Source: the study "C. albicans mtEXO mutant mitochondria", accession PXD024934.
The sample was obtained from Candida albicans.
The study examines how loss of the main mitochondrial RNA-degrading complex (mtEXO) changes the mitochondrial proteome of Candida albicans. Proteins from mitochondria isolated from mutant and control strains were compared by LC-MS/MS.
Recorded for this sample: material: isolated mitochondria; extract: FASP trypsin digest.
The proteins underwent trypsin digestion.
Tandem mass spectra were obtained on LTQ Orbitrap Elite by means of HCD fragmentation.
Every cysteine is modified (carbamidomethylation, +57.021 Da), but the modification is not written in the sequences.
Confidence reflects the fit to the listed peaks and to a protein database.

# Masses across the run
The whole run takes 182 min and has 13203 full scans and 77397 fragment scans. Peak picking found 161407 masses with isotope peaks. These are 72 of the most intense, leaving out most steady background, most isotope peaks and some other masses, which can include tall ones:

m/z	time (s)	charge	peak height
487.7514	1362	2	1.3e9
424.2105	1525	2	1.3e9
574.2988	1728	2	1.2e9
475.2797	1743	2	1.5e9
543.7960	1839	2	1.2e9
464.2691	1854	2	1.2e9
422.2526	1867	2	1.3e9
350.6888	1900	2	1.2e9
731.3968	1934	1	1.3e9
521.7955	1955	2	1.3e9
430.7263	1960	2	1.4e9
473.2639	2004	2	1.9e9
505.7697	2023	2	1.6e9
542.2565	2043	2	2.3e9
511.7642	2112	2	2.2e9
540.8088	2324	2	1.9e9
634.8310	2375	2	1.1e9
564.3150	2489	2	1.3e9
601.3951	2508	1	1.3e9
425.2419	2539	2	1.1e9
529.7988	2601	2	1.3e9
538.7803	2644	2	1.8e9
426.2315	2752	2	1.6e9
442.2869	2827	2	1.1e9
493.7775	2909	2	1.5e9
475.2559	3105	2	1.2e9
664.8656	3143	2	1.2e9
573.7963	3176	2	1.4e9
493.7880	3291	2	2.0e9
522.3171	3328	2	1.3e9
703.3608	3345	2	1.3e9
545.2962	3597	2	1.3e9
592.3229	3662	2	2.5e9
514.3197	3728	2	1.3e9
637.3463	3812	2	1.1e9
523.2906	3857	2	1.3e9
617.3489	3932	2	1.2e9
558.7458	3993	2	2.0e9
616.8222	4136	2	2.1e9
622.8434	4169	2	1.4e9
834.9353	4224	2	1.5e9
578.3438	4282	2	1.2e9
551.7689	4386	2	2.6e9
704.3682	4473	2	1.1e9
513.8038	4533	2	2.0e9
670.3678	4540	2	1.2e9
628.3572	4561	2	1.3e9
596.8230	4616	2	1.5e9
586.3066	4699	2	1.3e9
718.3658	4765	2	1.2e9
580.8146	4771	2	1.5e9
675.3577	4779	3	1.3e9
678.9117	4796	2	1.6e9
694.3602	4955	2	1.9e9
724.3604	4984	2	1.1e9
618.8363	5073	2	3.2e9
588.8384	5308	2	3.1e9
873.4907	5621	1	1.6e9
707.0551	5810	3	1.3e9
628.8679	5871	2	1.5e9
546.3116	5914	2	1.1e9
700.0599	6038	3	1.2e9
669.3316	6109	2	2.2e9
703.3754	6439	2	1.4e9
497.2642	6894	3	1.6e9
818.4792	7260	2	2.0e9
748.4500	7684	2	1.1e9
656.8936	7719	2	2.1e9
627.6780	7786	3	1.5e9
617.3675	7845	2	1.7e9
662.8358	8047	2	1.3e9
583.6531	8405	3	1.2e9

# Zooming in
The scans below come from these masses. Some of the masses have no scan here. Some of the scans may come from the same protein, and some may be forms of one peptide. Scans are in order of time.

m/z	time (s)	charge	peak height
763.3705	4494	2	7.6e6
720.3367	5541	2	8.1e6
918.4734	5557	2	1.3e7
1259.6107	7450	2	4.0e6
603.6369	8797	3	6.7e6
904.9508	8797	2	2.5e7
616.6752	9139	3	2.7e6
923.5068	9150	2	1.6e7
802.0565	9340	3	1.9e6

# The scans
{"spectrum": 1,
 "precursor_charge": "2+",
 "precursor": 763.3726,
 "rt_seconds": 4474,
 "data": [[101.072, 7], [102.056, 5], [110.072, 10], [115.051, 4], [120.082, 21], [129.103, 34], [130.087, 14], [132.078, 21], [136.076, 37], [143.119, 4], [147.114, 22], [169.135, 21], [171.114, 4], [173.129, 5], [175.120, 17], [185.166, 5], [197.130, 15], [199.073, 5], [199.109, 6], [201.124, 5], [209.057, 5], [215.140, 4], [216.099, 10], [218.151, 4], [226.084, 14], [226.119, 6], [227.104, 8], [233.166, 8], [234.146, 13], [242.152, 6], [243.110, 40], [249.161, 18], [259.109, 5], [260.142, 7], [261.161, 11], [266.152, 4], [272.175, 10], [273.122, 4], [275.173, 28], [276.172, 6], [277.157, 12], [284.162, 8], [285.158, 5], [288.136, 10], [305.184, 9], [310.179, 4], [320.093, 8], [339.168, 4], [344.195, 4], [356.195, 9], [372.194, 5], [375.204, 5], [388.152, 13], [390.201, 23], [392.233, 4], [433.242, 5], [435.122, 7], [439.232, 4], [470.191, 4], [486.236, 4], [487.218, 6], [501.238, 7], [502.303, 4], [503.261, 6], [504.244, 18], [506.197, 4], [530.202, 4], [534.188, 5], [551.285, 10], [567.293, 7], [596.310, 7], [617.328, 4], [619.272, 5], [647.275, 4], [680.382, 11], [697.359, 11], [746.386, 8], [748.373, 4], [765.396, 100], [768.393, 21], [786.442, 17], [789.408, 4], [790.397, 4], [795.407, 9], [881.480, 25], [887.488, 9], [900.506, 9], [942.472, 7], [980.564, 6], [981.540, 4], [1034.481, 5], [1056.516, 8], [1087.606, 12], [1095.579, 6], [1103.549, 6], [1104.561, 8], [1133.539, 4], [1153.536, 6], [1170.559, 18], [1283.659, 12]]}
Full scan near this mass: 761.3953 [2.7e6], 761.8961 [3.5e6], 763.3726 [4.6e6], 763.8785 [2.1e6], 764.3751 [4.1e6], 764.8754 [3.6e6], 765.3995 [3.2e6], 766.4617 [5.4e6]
Fragment ions: y_1 +R (175.120), y_2 +T (276.172), y_3 +Y (439.232), y_4 +Q (567.293), y_5 +I (680.382), y_6 +D (795.407), y_7 +F (942.472), y_8 +N (1056.516), y_9 +N (1170.559), y_10 +I (1283.659), b_2 +NQ (243.110), b_3 +I (356.195), y_9-17 (1153.536), y_11-18^2 (697.359), b_2-17 (226.084), b_3-17 (339.168), Imm-Q (101.072), Imm-F (120.082), Imm-Y (136.076)
Call: NQINNFDIQYTR (prob. 0.90)
Source protein: Conserved oligomeric Golgi complex subunit 3 (SEC34, Q59WC9)

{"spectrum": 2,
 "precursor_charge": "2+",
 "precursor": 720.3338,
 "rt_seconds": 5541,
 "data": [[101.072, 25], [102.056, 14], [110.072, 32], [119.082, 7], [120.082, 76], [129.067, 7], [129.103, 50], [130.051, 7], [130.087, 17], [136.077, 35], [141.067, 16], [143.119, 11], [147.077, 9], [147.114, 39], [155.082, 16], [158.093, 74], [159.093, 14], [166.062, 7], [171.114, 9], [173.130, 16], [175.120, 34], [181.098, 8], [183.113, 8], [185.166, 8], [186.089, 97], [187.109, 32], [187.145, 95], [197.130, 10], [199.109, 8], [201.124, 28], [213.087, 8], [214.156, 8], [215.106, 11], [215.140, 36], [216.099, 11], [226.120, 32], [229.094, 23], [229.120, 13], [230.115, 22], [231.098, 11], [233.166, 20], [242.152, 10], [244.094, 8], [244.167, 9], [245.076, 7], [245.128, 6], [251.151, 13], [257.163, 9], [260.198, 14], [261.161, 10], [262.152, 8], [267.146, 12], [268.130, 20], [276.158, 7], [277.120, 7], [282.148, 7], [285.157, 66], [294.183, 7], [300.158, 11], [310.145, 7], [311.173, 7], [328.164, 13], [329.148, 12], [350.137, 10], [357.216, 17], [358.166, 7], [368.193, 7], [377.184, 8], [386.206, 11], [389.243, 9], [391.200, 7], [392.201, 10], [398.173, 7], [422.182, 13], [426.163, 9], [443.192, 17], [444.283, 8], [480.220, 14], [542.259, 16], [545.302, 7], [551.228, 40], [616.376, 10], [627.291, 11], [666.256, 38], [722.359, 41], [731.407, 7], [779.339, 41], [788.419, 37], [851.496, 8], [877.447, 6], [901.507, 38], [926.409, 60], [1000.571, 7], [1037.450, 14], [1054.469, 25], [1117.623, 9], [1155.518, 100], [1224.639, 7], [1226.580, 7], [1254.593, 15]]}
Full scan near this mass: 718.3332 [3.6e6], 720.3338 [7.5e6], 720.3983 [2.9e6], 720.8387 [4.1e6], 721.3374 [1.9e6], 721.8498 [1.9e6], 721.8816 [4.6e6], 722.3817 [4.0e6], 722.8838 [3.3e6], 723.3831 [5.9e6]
Fragment ions: y_1 +R (175.120), y_2 +S (262.152), y_3 +C (422.182), y_4 +E (551.228), y_5 +D (666.256), y_6 +I (779.339), y_7 +F (926.409), y_8 +Q (1054.469), y_9 +T (1155.518), y_10 +V (1254.593), b_2 +NA (186.089), b_3 +V (285.157), b_4 +T (386.206), y_2-17 (245.128), y_8-17 (1037.450), b_3-18 (267.146), b_3-17 (268.130), b_4-18 (368.193), a_2 (158.093), a_3 (257.163), internal IDE (358.166), internal TQF (377.184), Imm-Q (101.072), Imm-E (102.056), Imm-F (120.082)
Call: NAVTQFIDECSR (prob. 0.99)
Source protein: Conserved oligomeric Golgi complex subunit 3 (SEC34, Q59WC9)

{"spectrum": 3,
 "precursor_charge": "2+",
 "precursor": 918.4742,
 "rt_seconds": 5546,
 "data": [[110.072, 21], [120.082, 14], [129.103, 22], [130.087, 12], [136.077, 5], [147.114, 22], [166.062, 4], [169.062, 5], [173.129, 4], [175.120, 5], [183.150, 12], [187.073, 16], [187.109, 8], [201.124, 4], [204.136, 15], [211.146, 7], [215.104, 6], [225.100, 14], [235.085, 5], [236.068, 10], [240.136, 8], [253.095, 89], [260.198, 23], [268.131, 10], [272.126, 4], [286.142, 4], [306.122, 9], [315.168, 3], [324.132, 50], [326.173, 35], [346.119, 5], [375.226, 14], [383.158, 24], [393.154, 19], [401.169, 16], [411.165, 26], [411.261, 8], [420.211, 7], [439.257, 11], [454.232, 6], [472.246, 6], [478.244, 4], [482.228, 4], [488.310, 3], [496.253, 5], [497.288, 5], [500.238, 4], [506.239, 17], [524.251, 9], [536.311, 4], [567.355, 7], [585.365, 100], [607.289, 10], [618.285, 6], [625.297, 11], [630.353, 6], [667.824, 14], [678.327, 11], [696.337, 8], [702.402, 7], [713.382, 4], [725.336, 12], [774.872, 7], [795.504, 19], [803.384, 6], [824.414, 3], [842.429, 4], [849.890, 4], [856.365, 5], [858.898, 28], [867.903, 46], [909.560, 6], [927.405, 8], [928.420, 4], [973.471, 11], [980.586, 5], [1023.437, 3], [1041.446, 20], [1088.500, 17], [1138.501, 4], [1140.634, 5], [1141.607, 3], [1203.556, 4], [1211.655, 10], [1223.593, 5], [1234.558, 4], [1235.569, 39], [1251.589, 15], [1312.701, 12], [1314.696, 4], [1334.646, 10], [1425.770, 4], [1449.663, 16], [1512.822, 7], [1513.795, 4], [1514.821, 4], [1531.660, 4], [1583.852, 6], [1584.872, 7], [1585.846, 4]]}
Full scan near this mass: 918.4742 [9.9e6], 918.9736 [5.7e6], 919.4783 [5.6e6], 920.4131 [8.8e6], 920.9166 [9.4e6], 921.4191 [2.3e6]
Fragment ions: y_1 +K (147.114), y_2 +L (260.198), y_3 +D (375.226), y_4 +L (488.310), y_5 +P (585.365), y_7 +PI (795.504), y_9 +AN (980.586), y_11 +AC (1211.655), y_12 +T (1312.701), y_14 +SL (1512.822), y_15 +A (1583.852), b_2 +DH (253.095), b_3 +A (324.132), b_4 +S (411.165), b_5 +L (524.251), b_6 +T (625.297), b_7 +A (696.337), b_8 +C (856.365), b_9 +A (927.405), b_10 +N (1041.446), b_11 +P (1138.501), b_12 +I (1251.589), y_1-18 (129.103), y_1-17 (130.087), y_5-18 (567.355), b_2-18 (235.085), b_3-18 (306.122), b_4-18 (393.154), b_5-18 (506.239), b_6-18 (607.289), b_7-18 (678.327), b_10-18 (1023.437), b_12-17 (1234.558), a_2 (225.100), a_5 (496.253), a_12 (1223.593), internal SL-28 (173.129), internal PI-28 (183.150), internal SL (201.124), internal PI (211.146), internal PLD (326.173), internal CAN (346.119), internal IPLD (439.257), internal PIPLD (536.311), Imm-H (110.072)
Call: DHASLTACANPIPLDLK (prob. 0.99)
Source protein: Thioredoxin peroxidase (AHP1, Q5AF44)

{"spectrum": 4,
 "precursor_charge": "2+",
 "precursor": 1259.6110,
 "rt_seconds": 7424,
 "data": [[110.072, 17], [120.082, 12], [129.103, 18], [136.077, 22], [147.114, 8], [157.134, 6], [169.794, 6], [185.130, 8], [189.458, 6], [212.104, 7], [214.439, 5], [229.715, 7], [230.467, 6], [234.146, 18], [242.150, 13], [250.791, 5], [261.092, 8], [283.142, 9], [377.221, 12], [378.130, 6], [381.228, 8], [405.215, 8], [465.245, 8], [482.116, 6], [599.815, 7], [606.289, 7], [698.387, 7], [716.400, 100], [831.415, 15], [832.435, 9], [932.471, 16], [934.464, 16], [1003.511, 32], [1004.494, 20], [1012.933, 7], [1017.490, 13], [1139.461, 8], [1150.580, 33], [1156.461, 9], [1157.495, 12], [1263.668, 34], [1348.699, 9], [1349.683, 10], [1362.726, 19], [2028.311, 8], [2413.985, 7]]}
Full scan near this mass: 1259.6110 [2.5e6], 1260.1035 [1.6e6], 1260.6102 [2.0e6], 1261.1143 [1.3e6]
Fragment ions: y_1 +K (147.114), y_2 +S (234.146), y_7 (716.400), y_8 +D (831.415), y_9 +T (932.471), y_10 +A (1003.511), y_11 +F (1150.580), y_12 +I (1263.668), y_13 +V (1362.726), b_2 +AL (185.130), b_3 +G (242.150), b_4 +Y (405.215), y_1-18 (129.103), y_7-18 (698.387), b_10-17 (1139.461), a_2 (157.134), a_4 (377.221), internal PN (212.104), internal PNA (283.142), Imm-F (120.082), Imm-Y (136.077)
Call: ALGYTDEENYVIFATDPNASISK (prob. 0.99)
Source protein: Thioredoxin peroxidase (AHP1, Q5AF44)

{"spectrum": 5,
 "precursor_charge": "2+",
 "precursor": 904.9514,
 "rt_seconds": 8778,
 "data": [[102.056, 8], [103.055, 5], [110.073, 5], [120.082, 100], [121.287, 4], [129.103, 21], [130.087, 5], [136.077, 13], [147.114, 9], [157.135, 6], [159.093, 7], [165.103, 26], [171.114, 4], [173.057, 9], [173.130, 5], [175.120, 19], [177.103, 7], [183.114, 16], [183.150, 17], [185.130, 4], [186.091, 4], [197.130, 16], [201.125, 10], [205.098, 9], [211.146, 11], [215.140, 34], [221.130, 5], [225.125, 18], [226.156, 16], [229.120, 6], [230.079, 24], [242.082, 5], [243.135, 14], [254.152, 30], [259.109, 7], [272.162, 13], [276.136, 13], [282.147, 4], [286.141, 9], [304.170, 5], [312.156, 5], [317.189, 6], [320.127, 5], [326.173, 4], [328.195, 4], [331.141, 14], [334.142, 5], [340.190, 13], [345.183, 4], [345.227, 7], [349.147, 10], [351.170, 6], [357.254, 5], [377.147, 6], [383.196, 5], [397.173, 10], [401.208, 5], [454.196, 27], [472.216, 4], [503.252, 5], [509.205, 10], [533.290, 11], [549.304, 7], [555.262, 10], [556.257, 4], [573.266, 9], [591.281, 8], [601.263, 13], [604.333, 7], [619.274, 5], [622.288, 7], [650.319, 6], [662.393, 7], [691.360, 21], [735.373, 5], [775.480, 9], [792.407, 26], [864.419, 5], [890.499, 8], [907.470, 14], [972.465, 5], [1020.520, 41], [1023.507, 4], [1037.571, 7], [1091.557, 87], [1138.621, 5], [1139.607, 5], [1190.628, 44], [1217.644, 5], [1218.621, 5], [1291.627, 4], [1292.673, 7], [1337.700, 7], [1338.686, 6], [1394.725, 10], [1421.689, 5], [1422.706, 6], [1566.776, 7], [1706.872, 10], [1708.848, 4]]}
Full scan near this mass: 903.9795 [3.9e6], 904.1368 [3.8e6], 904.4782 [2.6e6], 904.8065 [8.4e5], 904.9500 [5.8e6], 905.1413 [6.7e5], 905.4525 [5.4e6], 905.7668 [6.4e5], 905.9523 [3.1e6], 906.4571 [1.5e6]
Fragment ions: y_1 +R (175.120), y_3 +GL (345.227), y_5 +GM (533.290), y_6 +A (604.333), y_7 +S (691.360), y_8 +T (792.407), y_10 +DL (1020.520), y_11 +A (1091.557), y_12 +V (1190.628), y_13 +F (1337.700), y_14 +G (1394.725), y_16 +GD (1566.776), b_2 +EL (243.135), b_6 (619.274), b_2-18 (225.125), b_3-18 (282.147), b_4-18 (397.173), b_5-18 (454.196), b_6-18 (601.263), a_1 (102.056), a_2 (215.140), a_3 (272.162), a_6 (591.281), internal LG (171.114), internal GD (173.057), internal GF-28 (177.103), internal DL-28 (201.125), internal GF (205.098), internal DL (229.120), internal GDG (230.079), internal LGD (286.141), internal GFV (304.170), internal DGF (320.127), internal GDGF (377.147), internal ADLT (401.208), Imm-F (120.082)
Call: ELGDGFVADLTSAGMGLR (prob. 0.99)
Source protein: Thioredoxin peroxidase (AHP1, Q5AF44)

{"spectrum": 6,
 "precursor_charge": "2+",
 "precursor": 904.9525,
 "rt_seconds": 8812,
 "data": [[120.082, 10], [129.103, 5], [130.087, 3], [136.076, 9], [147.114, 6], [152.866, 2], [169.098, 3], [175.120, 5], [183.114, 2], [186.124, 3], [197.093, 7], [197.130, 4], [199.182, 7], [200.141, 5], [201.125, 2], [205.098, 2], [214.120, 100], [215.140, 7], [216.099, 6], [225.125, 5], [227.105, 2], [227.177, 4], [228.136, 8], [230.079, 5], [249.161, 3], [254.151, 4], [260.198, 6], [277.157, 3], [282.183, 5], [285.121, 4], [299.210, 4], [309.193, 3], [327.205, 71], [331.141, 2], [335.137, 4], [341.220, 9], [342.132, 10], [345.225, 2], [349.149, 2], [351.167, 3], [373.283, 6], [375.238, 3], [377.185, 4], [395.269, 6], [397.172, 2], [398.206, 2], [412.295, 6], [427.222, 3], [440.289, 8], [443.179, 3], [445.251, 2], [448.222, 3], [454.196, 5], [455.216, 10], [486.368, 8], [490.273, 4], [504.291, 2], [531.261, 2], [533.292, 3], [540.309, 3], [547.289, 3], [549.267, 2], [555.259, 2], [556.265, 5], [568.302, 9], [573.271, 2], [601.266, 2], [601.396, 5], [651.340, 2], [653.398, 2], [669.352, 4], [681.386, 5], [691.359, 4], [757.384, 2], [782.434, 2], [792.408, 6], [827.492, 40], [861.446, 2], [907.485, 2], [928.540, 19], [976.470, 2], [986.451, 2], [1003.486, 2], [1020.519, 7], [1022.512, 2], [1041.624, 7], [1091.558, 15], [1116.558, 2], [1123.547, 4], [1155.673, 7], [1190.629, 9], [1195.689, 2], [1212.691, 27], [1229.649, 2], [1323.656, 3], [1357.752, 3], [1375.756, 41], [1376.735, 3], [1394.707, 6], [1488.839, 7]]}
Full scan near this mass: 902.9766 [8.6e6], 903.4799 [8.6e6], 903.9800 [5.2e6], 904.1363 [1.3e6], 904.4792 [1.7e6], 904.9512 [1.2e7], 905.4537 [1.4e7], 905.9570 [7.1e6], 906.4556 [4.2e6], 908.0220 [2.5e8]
Same precursor as scan 5. The peaks in common include scan 5's y_3, y_5, y_7, y_8, y_10, y_11, y_12 and y_14.
Fragment ions: y_1 +R (175.120), y_3 +GL (345.225), y_5 +GM (533.292), y_7 +SA (691.359), y_8 +T (792.408), y_10 +DL (1020.519), y_11 +A (1091.558), y_12 +V (1190.629), y_13^2 +F (669.352), y_14 +G (1394.707), y_10-17 (1003.486), b_2-18 (225.125), b_4-18 (397.172), b_5-18 (454.196), b_6-18 (601.266), a_2 (215.140), Imm-F (120.082)
Call: ELGDGFVADLTSAGMGLR (prob. 0.90)
Source protein: Thioredoxin peroxidase (AHP1, Q5AF44)

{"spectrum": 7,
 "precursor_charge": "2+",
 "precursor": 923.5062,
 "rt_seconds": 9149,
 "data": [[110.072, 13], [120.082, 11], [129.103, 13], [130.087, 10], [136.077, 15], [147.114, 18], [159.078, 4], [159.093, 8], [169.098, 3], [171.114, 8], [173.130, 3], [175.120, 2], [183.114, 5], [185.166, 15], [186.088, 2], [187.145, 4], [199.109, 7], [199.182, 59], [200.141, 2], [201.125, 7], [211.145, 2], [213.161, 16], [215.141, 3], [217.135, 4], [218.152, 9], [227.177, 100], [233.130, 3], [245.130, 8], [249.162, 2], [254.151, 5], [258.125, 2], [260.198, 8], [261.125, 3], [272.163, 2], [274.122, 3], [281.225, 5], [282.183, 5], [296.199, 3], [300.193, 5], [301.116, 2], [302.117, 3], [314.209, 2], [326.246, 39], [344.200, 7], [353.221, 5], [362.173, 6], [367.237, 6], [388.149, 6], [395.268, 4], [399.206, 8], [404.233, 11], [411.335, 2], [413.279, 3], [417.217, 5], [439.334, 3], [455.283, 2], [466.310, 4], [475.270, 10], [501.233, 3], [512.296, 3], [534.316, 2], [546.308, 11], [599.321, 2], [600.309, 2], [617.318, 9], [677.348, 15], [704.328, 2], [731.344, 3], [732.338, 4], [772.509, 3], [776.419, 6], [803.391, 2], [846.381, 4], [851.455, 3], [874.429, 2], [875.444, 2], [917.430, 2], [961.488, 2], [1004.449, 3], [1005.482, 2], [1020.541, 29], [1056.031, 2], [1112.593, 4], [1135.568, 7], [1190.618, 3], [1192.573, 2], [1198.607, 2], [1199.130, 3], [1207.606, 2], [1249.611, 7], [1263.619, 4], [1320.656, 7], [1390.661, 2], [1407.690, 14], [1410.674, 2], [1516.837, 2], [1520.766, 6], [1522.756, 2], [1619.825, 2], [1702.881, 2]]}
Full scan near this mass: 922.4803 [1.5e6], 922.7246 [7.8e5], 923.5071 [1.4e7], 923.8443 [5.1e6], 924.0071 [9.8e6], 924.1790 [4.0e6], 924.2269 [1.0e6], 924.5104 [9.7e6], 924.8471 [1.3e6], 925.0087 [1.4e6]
Fragment ions: y_1 +K (147.114), y_2 +A (218.152), y_3 +W (404.233), y_4 +A (475.270), y_5 +A (546.308), y_6 +M (677.348), y_7 +V (776.419), y_9 +PF (1020.541), y_10 +D (1135.568), y_11 +N (1249.611), y_12 +A (1320.656), y_13 +S (1407.690), y_14 +L (1520.766), y_15 +V (1619.825), b_2 +II (227.177), b_3 +V (326.246), b_4 +L (439.334), y_1-18 (129.103), y_1-17 (130.087), y_2-18 (200.141), y_2-17 (201.125), y_13-17 (1390.661), a_2 (199.182), a_4 (411.335), internal SA (159.078), internal IV-28 (185.166), internal AN (186.088), internal IV (213.161), internal PF-28 (217.135), internal PF (245.130), internal LSA-18 (254.151), internal AW (258.125), internal LSA (272.163), internal MAA (274.122), internal VLS-18 (282.183), internal VLS (300.193), internal AND (301.116), internal PFV (344.200), internal SAND (388.149), internal IVLS (413.279), internal PFVMAA (617.318), Imm-F (120.082), Imm-W (159.093)
Call: IIVLSANDPFVMAAWAK (prob. 0.99)
Source protein: Thioredoxin peroxidase (AHP1, Q5AF44)

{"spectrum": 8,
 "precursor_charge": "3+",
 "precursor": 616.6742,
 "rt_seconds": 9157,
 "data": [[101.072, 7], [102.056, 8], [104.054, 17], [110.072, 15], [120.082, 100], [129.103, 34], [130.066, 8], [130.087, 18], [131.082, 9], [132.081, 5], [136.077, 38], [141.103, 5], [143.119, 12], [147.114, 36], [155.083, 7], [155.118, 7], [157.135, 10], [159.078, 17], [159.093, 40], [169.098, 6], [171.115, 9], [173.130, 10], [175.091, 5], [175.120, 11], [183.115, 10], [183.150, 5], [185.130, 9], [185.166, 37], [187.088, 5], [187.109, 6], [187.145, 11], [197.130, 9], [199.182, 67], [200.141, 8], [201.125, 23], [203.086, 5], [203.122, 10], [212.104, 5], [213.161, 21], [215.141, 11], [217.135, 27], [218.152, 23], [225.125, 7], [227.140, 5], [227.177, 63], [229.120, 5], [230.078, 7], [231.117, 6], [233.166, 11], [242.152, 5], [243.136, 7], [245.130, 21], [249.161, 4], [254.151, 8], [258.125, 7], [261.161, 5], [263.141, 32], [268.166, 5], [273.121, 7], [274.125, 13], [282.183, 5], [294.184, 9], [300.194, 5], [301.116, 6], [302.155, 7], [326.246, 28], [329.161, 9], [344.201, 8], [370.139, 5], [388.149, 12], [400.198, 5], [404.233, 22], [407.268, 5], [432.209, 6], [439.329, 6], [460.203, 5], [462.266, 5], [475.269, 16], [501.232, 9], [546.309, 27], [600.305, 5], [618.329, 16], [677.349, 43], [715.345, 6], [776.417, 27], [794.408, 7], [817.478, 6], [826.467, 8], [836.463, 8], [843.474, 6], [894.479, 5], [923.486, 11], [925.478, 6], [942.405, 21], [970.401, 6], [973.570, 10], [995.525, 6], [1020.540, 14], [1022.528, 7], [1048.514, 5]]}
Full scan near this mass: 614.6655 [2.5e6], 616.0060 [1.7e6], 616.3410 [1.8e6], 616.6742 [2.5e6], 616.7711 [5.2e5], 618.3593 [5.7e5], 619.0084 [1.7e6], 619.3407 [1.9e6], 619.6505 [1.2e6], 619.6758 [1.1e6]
Fragment ions: y_1 +K (147.114), y_2 +A (218.152), y_3 +W (404.233), y_4 +A (475.269), y_5 +A (546.309), y_6 +M (677.349), y_7 +V (776.417), y_8 +F (923.486), y_9 +P (1020.540), b_2 +II (227.177), b_3 +V (326.246), b_4 +L (439.329), b_8 (826.467), y_1-18 (129.103), y_1-17 (130.087), y_2-18 (200.141), y_2-17 (201.125), a_2 (199.182), internal SA-28 (131.082), internal SA (159.078), internal MA-28 (175.091), internal IV-28 (185.166), internal MA (203.086), internal VM-28 (203.122), internal IV (213.161), internal PF-28 (217.135), internal ND (230.078), internal VM (231.117), internal PF (245.130), internal AW (258.125), internal SAN (273.121), internal MAA (274.125), internal VLS-18 (282.183), internal VLS (300.194), internal AND (301.116), internal VMA (302.155), internal AAW (329.161), internal PFV (344.201), internal SAND (388.149), internal AAWA (400.198), internal MAAW (460.203), Imm-M (104.054), Imm-F (120.082), Imm-W (159.093)
Call: IIVLSANDPFVMAAWAK with an M+2 precursor (prob. 0.99)
Source protein: Thioredoxin peroxidase (AHP1, Q5AF44)

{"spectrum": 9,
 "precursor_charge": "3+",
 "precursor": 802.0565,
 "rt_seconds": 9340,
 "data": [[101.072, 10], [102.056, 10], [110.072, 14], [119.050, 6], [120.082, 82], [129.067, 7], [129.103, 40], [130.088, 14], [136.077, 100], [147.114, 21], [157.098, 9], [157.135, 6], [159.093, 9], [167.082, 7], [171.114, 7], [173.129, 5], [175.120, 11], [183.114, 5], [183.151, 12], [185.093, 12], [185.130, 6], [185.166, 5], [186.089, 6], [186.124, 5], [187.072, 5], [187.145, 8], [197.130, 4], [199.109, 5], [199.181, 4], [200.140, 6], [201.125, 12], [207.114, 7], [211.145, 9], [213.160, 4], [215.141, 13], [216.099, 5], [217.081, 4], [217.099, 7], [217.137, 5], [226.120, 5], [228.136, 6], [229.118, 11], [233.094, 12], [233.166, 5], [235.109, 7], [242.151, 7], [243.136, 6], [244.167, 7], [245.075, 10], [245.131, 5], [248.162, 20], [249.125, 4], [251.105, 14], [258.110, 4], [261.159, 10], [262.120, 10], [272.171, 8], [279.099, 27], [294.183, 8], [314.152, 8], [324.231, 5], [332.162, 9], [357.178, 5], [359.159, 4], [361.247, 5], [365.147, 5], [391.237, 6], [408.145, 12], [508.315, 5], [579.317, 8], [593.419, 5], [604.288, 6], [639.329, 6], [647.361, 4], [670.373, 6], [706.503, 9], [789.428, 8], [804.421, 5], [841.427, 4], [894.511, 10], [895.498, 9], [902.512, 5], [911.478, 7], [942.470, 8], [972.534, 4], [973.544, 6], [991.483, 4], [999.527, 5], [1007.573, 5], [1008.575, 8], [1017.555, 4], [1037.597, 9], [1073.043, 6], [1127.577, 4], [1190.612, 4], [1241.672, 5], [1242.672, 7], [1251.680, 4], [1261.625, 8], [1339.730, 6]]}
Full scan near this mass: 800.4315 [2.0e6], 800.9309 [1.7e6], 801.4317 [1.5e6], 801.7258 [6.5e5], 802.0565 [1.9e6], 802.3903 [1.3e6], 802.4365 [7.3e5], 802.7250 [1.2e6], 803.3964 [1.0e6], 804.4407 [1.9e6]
Fragment ions: y_1 +K (147.114), y_2 +T (248.162), y_3 +I (361.247), y_4 +F (508.315), y_10^2 (639.329), y_15^2 (942.470), b_2 +YD (279.099), b_3 +E (408.145), y_1-18 (129.103), y_1-17 (130.088), a_2 (251.105), internal QLD (357.178), Imm-Q (101.072), Imm-E (102.056), Imm-H (110.072), Imm-F (120.082), Imm-Y (136.077)
Call: YDEIN(+0.98)SYLQHFEQLDFITK (prob. 0.65); alternatively YDEINSYLQ(+0.98)HFEQLDFITK (prob. 0.10); alternatively YDEINSYLQHFEQLDFITK with an M+1 precursor (prob. 0.10)
Source protein: Conserved oligomeric Golgi complex subunit 3 (SEC34, Q59WC9)

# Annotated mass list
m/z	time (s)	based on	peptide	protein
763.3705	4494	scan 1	NQINNFDIQYTR	SEC34
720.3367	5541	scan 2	NAVTQFIDECSR	SEC34
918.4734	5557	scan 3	DHASLTACANPIPLDLK	AHP1
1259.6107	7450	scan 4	ALGYTDEENYVIFATDPNASISK	AHP1
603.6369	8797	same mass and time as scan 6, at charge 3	ELGDGFVADLTSAGMGLR	AHP1
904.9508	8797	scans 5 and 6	ELGDGFVADLTSAGMGLR	AHP1
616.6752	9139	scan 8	IIVLSANDPFVMAAWAK with an M+2 precursor	AHP1
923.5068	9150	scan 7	IIVLSANDPFVMAAWAK	AHP1
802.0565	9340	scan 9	YDEIN(+0.98)SYLQHFEQLDFITK (uncertain)	SEC34

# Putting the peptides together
- Scans 1, 2 and 9: 3 peptides of Conserved oligomeric Golgi complex subunit 3 (SEC34, Q59WC9). These scans cover residues 180-198, 609-620 and 678-689 of its 839 residues.
- Scans 3, 4, 5, 6, 7 and 8: 4 peptides of Thioredoxin peroxidase (AHP1, Q5AF44). These scans cover residues 20-36 and 80-137 of its 176 residues.